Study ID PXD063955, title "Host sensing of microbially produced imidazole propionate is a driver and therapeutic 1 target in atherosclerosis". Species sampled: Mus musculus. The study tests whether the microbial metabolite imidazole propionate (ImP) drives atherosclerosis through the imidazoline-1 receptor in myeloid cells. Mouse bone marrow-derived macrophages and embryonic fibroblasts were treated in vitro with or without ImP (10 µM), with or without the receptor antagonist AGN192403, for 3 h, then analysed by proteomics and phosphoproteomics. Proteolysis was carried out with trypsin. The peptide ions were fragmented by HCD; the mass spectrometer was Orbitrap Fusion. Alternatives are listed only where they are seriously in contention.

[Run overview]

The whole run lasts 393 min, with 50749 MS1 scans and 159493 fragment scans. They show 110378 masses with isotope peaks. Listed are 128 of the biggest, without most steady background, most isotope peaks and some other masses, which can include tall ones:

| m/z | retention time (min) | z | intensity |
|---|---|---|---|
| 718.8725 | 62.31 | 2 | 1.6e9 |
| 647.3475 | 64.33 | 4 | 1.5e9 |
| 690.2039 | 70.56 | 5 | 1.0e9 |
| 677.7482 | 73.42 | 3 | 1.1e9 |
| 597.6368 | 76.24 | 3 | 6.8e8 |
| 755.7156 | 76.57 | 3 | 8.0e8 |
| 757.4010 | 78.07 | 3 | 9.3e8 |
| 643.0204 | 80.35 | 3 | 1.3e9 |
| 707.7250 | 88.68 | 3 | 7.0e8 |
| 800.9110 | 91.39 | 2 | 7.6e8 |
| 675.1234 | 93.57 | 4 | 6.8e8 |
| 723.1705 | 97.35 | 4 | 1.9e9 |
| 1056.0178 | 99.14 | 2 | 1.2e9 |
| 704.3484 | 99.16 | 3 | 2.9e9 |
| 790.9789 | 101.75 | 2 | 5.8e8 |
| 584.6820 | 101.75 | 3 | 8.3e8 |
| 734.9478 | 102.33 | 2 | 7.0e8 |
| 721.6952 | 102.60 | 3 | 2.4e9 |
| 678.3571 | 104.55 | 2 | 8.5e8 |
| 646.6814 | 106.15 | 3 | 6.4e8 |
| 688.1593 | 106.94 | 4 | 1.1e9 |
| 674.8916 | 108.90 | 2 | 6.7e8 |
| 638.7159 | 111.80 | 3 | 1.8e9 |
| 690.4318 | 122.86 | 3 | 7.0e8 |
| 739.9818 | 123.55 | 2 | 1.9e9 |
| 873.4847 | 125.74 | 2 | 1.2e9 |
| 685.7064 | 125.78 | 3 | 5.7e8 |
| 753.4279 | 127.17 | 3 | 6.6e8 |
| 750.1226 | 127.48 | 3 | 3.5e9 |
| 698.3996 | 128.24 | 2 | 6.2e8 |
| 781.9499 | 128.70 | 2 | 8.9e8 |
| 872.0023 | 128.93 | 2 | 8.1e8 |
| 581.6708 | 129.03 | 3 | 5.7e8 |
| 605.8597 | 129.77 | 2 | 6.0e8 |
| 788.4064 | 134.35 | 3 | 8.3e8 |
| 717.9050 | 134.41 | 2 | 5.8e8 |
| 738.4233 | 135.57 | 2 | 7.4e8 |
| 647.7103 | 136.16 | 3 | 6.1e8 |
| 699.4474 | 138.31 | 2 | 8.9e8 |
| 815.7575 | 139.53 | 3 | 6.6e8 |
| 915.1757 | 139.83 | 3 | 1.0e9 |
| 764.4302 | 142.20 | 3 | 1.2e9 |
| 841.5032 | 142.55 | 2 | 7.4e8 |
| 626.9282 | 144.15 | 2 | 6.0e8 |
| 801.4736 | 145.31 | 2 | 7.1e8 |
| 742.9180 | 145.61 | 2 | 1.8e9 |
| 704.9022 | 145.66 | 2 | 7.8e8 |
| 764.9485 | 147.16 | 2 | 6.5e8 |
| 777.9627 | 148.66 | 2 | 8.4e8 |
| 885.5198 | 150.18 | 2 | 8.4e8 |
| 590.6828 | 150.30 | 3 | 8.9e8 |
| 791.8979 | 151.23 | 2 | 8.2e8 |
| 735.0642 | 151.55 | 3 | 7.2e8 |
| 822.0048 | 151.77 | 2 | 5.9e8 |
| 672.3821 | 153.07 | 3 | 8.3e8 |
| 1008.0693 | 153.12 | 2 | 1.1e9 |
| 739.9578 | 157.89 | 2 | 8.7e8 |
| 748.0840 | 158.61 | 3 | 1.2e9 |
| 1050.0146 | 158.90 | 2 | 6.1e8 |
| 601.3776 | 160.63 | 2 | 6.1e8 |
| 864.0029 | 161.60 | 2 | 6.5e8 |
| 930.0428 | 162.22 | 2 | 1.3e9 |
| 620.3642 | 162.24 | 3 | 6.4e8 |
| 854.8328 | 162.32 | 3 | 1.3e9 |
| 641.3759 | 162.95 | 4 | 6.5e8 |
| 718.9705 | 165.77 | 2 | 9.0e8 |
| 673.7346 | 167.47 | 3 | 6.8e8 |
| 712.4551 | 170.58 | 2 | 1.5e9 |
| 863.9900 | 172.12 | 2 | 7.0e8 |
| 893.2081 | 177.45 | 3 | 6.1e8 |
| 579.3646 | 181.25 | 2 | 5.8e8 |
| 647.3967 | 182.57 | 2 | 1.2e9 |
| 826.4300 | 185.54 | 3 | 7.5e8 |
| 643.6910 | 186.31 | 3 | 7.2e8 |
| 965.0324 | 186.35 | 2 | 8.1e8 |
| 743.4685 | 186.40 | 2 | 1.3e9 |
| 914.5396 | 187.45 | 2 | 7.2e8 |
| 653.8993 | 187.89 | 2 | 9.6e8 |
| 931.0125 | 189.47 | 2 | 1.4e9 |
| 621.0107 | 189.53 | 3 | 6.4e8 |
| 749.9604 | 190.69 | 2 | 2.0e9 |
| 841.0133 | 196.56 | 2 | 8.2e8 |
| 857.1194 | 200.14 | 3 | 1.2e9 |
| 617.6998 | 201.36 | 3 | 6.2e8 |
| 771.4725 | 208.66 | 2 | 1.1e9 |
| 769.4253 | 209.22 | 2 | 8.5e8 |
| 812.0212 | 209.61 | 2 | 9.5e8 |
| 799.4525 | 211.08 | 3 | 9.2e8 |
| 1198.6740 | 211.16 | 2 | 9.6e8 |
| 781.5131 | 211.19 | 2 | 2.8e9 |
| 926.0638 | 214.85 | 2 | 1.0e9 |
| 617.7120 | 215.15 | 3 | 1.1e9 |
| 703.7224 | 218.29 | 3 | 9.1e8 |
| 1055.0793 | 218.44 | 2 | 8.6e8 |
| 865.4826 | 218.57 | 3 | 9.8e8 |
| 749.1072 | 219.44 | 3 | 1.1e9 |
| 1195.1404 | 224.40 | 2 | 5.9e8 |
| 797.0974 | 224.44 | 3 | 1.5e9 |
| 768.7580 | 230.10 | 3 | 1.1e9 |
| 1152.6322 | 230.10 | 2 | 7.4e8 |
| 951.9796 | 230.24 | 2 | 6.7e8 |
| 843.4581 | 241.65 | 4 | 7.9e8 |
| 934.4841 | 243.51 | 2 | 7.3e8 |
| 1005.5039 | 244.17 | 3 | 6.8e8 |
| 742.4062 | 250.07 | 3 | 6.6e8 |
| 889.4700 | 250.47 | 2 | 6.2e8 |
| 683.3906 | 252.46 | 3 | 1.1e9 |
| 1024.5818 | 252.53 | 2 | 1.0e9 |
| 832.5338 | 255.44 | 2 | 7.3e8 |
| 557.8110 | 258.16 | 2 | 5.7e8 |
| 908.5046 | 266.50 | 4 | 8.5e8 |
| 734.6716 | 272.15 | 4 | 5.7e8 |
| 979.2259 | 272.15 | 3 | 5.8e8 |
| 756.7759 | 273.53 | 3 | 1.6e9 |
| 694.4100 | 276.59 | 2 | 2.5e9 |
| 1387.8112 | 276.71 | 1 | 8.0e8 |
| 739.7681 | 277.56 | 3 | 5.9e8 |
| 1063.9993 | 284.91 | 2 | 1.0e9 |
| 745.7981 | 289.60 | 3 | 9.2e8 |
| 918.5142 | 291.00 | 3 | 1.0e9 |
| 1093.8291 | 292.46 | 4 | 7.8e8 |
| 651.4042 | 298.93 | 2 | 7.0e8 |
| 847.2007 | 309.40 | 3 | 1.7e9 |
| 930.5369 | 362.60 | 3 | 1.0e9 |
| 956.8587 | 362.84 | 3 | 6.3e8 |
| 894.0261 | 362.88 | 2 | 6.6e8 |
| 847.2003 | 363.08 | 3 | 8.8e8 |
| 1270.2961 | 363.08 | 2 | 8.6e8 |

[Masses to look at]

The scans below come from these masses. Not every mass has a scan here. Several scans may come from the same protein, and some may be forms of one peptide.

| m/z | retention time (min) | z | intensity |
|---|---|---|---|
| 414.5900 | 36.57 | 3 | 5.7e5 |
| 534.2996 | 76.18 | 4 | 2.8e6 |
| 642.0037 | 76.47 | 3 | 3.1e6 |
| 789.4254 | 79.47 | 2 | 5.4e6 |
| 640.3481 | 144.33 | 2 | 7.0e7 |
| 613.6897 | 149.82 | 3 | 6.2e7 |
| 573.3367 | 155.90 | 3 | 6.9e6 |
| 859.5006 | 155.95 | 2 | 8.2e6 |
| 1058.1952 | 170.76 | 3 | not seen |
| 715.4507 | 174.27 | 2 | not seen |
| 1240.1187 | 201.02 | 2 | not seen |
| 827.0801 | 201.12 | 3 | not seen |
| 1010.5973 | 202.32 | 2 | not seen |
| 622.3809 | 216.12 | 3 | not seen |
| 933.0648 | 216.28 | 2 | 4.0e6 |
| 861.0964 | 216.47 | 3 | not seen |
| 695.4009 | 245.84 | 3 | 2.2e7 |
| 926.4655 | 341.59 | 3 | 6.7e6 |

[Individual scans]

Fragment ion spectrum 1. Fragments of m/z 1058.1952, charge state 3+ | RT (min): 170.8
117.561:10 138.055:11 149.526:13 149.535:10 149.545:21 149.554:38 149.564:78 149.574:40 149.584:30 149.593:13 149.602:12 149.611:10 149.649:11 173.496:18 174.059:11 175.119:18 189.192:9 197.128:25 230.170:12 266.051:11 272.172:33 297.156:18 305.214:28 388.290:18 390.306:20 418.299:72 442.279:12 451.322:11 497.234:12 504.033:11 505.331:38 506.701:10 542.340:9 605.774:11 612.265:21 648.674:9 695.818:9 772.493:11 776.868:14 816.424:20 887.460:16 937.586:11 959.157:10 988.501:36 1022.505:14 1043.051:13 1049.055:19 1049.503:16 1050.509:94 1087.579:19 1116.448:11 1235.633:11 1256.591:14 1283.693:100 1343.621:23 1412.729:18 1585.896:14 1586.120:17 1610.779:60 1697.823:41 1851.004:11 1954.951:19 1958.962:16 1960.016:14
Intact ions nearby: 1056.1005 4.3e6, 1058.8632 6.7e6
Marked peaks: 175.12 is y1; 272.17 is y2; 442.28 is y4; 816.42 is y8; 887.46 is y9; 988.50 is y10; 1087.58 is y11; 1283.69 is y13; 1412.73 is y14; 1954.95 is y19; 174.06 is b1; 1050.51 is b6; 297.16 is int PAQ; 497.23 is int PAQEA; 612.27 is int PAQEAD; 305.21 is cleaved tag
Proposed peptide: (ac)-MEGEEK(tmtpro)PAQEADVEPVVTAGTSEAVPR [high, 90%]

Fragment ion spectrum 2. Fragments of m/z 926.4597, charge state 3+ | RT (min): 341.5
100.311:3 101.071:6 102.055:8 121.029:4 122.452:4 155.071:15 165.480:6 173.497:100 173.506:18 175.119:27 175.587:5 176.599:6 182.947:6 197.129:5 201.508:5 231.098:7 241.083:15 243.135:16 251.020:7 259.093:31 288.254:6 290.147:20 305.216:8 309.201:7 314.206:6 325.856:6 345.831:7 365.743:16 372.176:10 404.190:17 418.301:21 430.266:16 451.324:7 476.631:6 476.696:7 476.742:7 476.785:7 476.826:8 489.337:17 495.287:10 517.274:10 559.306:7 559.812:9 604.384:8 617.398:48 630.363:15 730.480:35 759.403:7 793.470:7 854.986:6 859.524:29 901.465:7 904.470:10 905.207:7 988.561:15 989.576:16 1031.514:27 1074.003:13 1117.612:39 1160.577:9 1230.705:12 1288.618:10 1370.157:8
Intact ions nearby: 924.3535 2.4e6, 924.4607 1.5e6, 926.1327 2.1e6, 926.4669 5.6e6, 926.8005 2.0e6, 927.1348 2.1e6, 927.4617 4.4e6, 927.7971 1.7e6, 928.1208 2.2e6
Marked peaks: no ion series assigned
Proposed peptide: not identified
Some peaks fit a peptide that may have been co-isolated: (tmtpro)-IAQLEEELEEEQGNTELINDR/3 at m/z 926.13, with 175.12 is y1; 290.15 is y2; 404.19 is y3; 489.34 is b2; 517.27 is y4; 617.40 is b3; 730.48 is b4; 759.40 is y6; 859.52 is b5; 988.56 is b6; 1031.51 is y9; 1117.61 is b7; 1288.62 is y11

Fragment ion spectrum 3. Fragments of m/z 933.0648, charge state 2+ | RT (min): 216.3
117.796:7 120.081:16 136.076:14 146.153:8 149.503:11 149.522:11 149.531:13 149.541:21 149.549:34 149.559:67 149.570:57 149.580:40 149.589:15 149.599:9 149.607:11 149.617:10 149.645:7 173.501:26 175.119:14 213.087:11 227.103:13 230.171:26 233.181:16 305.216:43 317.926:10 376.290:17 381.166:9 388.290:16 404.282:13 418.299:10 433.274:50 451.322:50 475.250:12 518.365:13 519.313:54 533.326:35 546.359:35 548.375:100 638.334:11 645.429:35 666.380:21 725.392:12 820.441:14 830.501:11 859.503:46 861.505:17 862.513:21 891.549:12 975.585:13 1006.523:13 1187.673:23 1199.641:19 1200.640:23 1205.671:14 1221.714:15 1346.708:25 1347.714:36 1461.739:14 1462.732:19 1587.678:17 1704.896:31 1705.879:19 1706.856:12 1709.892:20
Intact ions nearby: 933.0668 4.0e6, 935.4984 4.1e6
Marked peaks: 451.32 is y1; 548.38 is y2; 891.55 is y5; 433.27 is b1; 546.36 is b2; 645.43 is b3; 861.51 is b5; 518.37 is a2; 305.22 is cleaved tag
Proposed peptide: (tmtpro)-QLVSELETLPK(tmtpro) [very high, 99%]

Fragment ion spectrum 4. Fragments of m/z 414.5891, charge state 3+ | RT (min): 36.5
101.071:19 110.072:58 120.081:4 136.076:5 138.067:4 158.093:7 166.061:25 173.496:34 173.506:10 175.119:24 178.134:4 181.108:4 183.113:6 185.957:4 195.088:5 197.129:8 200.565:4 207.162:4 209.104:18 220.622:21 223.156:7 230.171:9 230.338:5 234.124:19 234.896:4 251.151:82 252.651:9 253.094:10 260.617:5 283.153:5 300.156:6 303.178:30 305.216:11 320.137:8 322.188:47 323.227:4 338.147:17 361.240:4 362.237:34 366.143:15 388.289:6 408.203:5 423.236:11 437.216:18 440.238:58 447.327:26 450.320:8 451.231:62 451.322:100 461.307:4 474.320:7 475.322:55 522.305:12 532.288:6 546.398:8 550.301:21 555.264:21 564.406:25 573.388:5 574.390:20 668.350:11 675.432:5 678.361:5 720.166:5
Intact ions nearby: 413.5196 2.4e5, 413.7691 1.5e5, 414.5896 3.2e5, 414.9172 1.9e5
Marked peaks: 451.32 is y1; 564.41 is y2; 251.15 is b2; 322.19 is b3; 451.23 is b4; 550.30 is b5; 678.36 is b6; 546.40 is y2-H2O; 675.43 is y3-NH3; 532.29 is b5-H2O; 223.16 is a2; 423.24 is a4; 522.31 is a5; 300.16 is int AEV; 320.14 is int HAE-H2O; 338.15 is int HAE; 437.22 is int HAEV; 101.07 is imm. Q; 110.07 is imm. H; 305.22 is cleaved tag
Proposed peptide: IHAEVQLK(tmtpro) [very high, 99%]

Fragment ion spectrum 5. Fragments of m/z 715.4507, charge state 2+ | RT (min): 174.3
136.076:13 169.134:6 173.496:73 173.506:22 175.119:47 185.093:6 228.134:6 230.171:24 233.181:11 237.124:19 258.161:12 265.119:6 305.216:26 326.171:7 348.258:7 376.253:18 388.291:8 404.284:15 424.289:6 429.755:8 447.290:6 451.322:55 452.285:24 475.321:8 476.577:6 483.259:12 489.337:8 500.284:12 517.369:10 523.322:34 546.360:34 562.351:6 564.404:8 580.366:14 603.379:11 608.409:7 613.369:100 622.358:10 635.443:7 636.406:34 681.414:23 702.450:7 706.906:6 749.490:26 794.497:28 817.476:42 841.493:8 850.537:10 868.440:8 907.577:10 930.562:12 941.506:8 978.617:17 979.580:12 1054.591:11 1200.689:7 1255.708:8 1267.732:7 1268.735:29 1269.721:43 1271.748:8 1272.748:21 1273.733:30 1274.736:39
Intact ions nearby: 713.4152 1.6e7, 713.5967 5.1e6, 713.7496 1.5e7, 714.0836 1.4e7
Marked peaks: 451.32 is y1; 580.37 is y2; 681.41 is y3; 794.50 is y4; 907.58 is y5; 978.62 is y6; 452.29 is b1; 523.32 is b2; 636.41 is b3; 749.49 is b4; 850.54 is b5; 979.58 is b6; 562.35 is y2-H2O; 424.29 is a1; 608.41 is a3; 305.22 is cleaved tag
Proposed peptide: (tmtpro)-FAILTEK(tmtpro) [very high, 99%]

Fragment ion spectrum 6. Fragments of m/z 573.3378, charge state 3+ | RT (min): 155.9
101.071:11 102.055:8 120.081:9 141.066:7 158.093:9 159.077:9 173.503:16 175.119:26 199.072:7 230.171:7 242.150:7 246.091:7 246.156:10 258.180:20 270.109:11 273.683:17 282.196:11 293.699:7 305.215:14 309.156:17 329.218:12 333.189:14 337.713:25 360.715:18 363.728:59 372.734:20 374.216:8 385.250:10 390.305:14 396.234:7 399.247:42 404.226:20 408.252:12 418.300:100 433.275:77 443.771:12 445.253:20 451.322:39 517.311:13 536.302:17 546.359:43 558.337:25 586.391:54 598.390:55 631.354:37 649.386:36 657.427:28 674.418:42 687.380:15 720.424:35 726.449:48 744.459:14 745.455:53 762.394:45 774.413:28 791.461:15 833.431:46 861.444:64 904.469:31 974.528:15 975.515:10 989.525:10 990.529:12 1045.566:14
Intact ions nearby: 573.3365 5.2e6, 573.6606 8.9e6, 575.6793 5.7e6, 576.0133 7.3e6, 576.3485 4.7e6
Marked peaks: 451.32 is y1; 598.39 is y2; 536.30 is b3; 649.39 is b4; 720.42 is b5; 791.46 is b6; 989.53 is b8-H2O; 102.06 is imm. E; 120.08 is imm. F; 305.22 is cleaved tag; 990.53 is b8-H2O M+1
Proposed peptide: (tmtpro)-SGSLAAESIFK(tmtpro) [high, 90%]
Probably mixed in: (tmtpro)-IPAASAAAMNLASAR/3 at m/z 573.66, with 175.12 is y1; 246.16 is y2; 333.19 is y3; 404.23 is y4; 517.31 is y5; 586.39 is b3; 631.35 is y6; 657.43 is b4; 744.46 is b5; 762.39 is y7; 833.43 is y8; 904.47 is y9

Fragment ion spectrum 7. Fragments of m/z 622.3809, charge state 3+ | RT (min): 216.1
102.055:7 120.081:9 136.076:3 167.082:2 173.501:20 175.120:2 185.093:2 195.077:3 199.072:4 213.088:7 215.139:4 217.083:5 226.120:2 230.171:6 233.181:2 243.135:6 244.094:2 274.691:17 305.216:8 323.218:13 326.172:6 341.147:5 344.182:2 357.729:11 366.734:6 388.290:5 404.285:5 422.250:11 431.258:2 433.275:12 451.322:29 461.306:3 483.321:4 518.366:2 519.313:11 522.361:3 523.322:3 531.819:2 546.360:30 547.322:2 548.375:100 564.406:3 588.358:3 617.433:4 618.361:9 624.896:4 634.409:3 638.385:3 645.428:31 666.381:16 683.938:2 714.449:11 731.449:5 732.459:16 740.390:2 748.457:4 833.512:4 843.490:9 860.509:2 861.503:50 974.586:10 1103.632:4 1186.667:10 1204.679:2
Same neutral mass as scan 3, at another charge and at about the same time. Recurring here: that scan's b1, b2, b3, b5, y1 and y2.
Marked peaks: 451.32 is y1; 548.38 is y2; 274.69 is y2(2+); 433.28 is b1; 546.36 is b2; 645.43 is b3; 732.46 is b4; 861.50 is b5; 974.59 is b6; 1103.63 is b7; 1204.68 is b8; 714.45 is b4-H2O; 843.49 is b5-H2O; 1186.67 is b8-H2O; 518.37 is a2; 617.43 is a3; 833.51 is a5; 199.07 is int SE-H2O; 215.14 is int TL; 217.08 is int SE; 243.14 is int EL; 326.17 is int LET-H2O; 344.18 is int LET; 102.06 is imm. E; 305.22 is cleaved tag
Proposed peptide: (tmtpro)-QLVSELETLPK(tmtpro) [very high, 99%]

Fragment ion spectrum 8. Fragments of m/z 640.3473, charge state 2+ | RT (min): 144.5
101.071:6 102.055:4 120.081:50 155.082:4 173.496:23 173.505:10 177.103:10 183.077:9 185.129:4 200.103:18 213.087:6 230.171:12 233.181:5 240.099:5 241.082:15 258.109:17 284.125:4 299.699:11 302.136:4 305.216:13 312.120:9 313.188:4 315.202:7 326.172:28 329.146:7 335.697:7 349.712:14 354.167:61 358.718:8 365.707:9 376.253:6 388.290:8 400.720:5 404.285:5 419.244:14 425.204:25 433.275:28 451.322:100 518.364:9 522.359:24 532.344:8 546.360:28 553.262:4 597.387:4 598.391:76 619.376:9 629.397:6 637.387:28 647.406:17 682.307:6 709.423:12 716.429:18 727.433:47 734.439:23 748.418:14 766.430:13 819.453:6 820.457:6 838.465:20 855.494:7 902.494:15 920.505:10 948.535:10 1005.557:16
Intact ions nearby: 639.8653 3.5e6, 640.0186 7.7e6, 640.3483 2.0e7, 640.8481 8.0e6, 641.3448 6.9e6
Marked peaks: no ion series assigned
Proposed peptide: not identified

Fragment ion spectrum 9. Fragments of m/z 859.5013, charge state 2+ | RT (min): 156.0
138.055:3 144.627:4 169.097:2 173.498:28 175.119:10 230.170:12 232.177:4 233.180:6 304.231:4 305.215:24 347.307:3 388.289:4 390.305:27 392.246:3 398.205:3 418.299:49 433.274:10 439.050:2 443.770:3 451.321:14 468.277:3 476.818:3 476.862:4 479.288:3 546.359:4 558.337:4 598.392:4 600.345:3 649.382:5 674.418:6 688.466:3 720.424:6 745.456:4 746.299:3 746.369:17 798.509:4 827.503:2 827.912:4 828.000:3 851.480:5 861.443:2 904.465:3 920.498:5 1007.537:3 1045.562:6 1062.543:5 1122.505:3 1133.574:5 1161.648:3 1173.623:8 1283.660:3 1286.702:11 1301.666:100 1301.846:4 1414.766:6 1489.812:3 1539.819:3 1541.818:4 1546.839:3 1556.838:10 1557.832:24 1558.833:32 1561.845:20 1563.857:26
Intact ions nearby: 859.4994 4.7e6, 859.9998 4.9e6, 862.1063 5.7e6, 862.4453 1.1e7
Same neutral mass as scan 6, at another charge and at about the same time. The peaks in common include scan 6's b4, b5, y1 and y2.
Marked peaks: 451.32 is y1; 598.39 is y2; 798.51 is y4; 392.25 is b1; 649.38 is b4; 720.42 is b5; 920.50 is b7; 1007.54 is b8; 305.22 is cleaved tag
Proposed peptide: (tmtpro)-SGSLAAESIFK(tmtpro) [high, 90%]

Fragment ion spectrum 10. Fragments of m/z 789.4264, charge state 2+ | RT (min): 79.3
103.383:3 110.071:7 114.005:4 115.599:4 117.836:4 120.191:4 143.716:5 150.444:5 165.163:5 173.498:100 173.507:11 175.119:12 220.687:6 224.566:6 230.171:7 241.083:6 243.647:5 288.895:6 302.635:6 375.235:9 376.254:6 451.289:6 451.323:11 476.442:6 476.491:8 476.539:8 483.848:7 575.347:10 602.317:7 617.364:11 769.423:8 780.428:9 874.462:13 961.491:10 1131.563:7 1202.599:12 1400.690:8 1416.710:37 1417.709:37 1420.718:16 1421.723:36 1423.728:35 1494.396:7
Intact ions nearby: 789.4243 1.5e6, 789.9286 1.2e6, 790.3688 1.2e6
Marked peaks: 175.12 is y1; 375.24 is y3; 617.36 is y5; 874.46 is y7; 1131.56 is y9; 1202.60 is y10; 376.25 is b1; 575.35 is b3; 961.49 is b6; 780.43 is precursor-H2O(2+)
Proposed peptide: (tmtpro)-AAQEQELESLR [very high, 99%]

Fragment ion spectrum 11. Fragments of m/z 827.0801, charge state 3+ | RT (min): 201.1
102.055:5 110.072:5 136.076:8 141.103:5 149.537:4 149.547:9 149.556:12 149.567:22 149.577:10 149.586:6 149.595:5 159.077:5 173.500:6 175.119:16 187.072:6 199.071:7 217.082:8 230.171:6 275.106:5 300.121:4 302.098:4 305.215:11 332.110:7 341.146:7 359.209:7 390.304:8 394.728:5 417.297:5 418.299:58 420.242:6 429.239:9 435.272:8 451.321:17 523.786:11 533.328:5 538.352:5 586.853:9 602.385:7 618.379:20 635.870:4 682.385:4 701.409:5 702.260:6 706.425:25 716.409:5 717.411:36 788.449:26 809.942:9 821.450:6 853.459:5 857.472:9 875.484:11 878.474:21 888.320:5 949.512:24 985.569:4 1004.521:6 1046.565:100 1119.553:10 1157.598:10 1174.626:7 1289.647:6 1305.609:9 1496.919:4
Marked peaks: 175.12 is y1; 435.27 is y3; 706.43 is y6; 821.45 is y7; 878.47 is y8; 949.51 is y9; 1046.57 is y10; 523.79 is y10(2+); 1174.63 is y11; 1289.65 is y12; 418.30 is b1; 602.39 is b3; 717.41 is b4; 788.45 is b5; 875.48 is b6; 1004.52 is b7; 1119.55 is b8; 1305.61 is b10; 1157.60 is y11-NH3; 857.47 is b6-H2O; 390.30 is a1; 159.08 is int AS; 187.07 is int DA; 199.07 is int SE-H2O; 217.08 is int SE; 300.12 is int PSD; 302.10 is int DAD; 332.11 is int SED; 341.15 is int DQP; 102.06 is imm. E; 305.22 is cleaved tag
Proposed peptide: (tmtpro)-LPSDASEDADQPAGDSAIFLR [very high, 99%]

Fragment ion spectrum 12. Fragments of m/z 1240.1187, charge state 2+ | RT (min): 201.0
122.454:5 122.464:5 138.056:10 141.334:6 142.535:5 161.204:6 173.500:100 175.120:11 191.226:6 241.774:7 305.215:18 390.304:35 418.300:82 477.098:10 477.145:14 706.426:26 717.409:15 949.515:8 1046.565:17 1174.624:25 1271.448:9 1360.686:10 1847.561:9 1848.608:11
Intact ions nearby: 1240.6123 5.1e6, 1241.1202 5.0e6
Same neutral mass as scan 11, in a different charge state and at about the same time. Recurring here: scan 11's b1, b4, y1, y6, y9, y10 and y11.
Marked peaks: 175.12 is y1; 706.43 is y6; 949.52 is y9; 1046.57 is y10; 1174.62 is y11; 1360.69 is y13; 418.30 is b1; 717.41 is b4; 390.30 is a1; 305.22 is cleaved tag
Proposed peptide: (tmtpro)-LPSDASEDADQPAGDSAIFLR [high, 90%]

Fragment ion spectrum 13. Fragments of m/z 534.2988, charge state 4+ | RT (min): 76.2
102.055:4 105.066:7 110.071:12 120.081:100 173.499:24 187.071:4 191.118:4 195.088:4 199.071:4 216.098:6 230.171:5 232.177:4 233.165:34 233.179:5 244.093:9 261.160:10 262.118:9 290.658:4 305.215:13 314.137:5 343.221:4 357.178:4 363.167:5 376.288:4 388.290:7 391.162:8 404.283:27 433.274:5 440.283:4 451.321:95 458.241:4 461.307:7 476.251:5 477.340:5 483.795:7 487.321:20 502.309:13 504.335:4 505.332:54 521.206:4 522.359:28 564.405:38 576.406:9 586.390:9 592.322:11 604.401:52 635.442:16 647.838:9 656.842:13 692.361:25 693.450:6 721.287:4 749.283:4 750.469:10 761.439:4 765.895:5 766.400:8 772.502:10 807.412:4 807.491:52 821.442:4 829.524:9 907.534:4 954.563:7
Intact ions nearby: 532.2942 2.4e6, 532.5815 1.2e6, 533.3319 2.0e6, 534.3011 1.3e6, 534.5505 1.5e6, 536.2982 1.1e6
Marked peaks: 451.32 is y1; 522.36 is y2; 635.44 is y3; 772.50 is y4; 829.52 is y5; 483.80 is y6(2+); 592.32 is y8(2+); 656.84 is y9(2+); 692.36 is y10(2+); 765.90 is y11(2+); 404.28 is b1; 505.33 is b2; 604.40 is b3; 647.84 is y9-H2O(2+); 487.32 is b2-H2O; 586.39 is b3-H2O; 376.29 is a1; 477.34 is a2; 576.41 is a3; 187.07 is int EG; 195.09 is int HG; 102.06 is imm. E; 110.07 is imm. H; 120.08 is imm. F; 305.22 is cleaved tag; 766.40 is y11(2+) M+1
Proposed peptide: (tmtpro)-VTVFAEGC(cam)HGHLAK(tmtpro) [very high, 99%]

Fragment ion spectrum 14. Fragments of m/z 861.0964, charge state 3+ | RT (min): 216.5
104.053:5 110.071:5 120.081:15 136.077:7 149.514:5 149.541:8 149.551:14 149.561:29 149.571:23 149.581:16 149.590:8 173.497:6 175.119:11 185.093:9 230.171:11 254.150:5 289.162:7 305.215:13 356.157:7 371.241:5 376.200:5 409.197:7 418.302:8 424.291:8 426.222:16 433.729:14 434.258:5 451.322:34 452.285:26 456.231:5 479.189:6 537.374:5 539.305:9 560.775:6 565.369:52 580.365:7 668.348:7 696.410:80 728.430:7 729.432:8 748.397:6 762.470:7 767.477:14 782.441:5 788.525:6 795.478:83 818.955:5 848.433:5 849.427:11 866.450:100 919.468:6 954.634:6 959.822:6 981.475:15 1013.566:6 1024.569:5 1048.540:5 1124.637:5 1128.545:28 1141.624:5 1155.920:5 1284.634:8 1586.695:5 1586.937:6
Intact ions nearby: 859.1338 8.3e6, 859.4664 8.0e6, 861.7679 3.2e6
Marked peaks: 175.12 is y1; 289.16 is y2; 426.22 is y3; 539.31 is y4; 668.35 is y5; 866.45 is y7; 433.73 is y7(2+); 981.48 is y8; 1128.55 is y9; 1284.63 is y11; 452.29 is b1; 565.37 is b2; 696.41 is b3; 795.48 is b4; 409.20 is y3-NH3; 376.20 is y6-H2O(2+); 848.43 is y7-H2O; 849.43 is y7-NH3; 424.29 is a1; 537.37 is a2; 767.48 is a4; 185.09 is int PS; 356.16 is int PSGN; 104.05 is imm. M; 110.07 is imm. H; 120.08 is imm. F; 305.22 is cleaved tag
Proposed peptide: (tmtpro)-FIMVPSGNM(ox)GVFDPTEIHNR [very high, 99%]

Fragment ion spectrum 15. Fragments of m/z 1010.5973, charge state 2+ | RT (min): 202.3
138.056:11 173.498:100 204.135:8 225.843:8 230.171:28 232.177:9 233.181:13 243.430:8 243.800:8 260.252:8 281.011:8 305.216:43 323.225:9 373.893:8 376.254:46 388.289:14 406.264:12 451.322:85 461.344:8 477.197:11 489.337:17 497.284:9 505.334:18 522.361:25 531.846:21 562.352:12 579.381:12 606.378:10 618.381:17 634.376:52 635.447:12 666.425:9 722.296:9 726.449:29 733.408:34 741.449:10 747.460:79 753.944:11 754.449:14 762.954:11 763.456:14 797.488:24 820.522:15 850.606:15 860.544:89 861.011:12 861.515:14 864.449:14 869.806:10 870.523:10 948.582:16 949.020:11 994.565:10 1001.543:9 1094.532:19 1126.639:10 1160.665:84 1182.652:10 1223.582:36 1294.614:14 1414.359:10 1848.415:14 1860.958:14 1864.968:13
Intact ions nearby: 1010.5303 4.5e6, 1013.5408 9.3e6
Marked peaks: 451.32 is y1; 522.36 is y2; 635.45 is y3; 820.52 is y5; 948.58 is y7; 1160.67 is y9; 406.26 is b1; 505.33 is b2; 634.38 is b3; 747.46 is b4; 860.54 is b5; 606.38 is a3; 305.22 is cleaved tag
Proposed peptide: (tmtpro)-TVELLPDGAANLAK(tmtpro) [very high, 99%]
Probably mixed in: (tmtpro)-AIEDMTEEAFQK(tmtpro)/2 at m/z 1010.53, with 489.34 is b2; 579.38 is y2; 618.38 is b3; 726.45 is y3; 733.41 is b4; 797.49 is y4; 864.45 is b5; 1223.58 is b8; 1294.61 is b9

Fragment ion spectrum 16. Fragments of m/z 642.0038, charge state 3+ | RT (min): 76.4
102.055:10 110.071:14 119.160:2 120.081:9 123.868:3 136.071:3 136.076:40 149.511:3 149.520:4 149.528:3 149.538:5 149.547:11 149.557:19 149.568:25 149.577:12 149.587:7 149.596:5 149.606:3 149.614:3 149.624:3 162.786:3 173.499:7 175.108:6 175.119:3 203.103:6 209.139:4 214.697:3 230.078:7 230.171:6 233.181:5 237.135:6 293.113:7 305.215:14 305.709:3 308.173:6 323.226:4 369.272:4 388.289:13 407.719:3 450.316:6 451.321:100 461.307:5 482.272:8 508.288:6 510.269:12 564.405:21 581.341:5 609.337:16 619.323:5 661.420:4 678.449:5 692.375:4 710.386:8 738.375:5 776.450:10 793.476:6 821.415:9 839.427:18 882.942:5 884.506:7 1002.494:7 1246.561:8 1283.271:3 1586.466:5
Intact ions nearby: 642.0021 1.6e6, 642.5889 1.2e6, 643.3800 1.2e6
Marked peaks: 451.32 is y1; 564.41 is y2; 678.45 is y3; 793.48 is y4; 203.10 is b2; 510.27 is b5; 609.34 is b6; 710.39 is b7; 839.43 is b8; 1002.49 is b9; 1246.56 is b11; 661.42 is y3-NH3; 776.45 is y4-NH3; 692.38 is b7-H2O; 821.42 is b8-H2O; 175.11 is a2; 482.27 is a5; 581.34 is a6; 209.14 is int HV-CO; 230.08 is int DN; 237.14 is int HV; 293.11 is int EY; 308.17 is int GLH; 102.06 is imm. E; 110.07 is imm. H; 136.08 is imm. Y; 305.22 is cleaved tag
Proposed peptide: TTGLHVTEYEDNLK(tmtpro) [very high, 99%]

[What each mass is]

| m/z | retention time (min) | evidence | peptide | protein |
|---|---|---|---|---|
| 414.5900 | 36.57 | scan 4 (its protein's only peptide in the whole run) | IHAEVQLK(tmtpro) | Washc4 (rests on one peptide) |
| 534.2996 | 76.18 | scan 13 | (tmtpro)-VTVFAEGC(cam)HGHLAK(tmtpro) | Etfdh |
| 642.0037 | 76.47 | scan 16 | TTGLHVTEYEDNLK(tmtpro) | Etfdh |
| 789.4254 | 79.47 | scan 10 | (tmtpro)-AAQEQELESLR | Ccdc22 |
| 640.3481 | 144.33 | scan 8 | unlabelled | - |
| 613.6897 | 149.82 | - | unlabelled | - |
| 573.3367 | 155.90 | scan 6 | (tmtpro)-SGSLAAESIFK(tmtpro) | Etfdh |
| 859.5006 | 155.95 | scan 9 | (tmtpro)-SGSLAAESIFK(tmtpro) | Etfdh |
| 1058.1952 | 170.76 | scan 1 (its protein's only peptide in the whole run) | (ac)-MEGEEK(tmtpro)PAQEADVEPVVTAGTSEAVPR | Trabd (rests on one peptide) |
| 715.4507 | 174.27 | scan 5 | (tmtpro)-FAILTEK(tmtpro) | Etfdh |
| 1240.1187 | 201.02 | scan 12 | (tmtpro)-LPSDASEDADQPAGDSAIFLR | Ccdc22 |
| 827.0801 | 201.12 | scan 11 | (tmtpro)-LPSDASEDADQPAGDSAIFLR | Ccdc22 |
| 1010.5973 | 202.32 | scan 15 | (tmtpro)-TVELLPDGAANLAK(tmtpro) | Ccdc22 |
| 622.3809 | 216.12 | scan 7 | (tmtpro)-QLVSELETLPK(tmtpro) | Ccdc22 |
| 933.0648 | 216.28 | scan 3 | (tmtpro)-QLVSELETLPK(tmtpro) | Ccdc22 |
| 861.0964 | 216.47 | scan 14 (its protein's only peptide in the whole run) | (tmtpro)-FIMVPSGNM(ox)GVFDPTEIHNR | Cnih4 (rests on one peptide) |
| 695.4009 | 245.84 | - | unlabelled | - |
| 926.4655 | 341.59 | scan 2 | unlabelled | - |

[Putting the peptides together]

- Scans 3, 7, 10, 11, 12 and 15: 4 peptides of Coiled-coil domain-containing protein 22 (Ccdc22, Q9JIG7). These scans cover residues 108-128, 328-338, 389-402 and 476-486 of its 627 residues.
- Scans 5, 6, 9, 13 and 16: 4 peptides of Electron transfer flavoprotein-ubiquinone oxidoreductase, mitochondrial (Etfdh, Q921G7). These scans cover residues 146-152, 240-253, 405-415 and 426-439 of its 616 residues.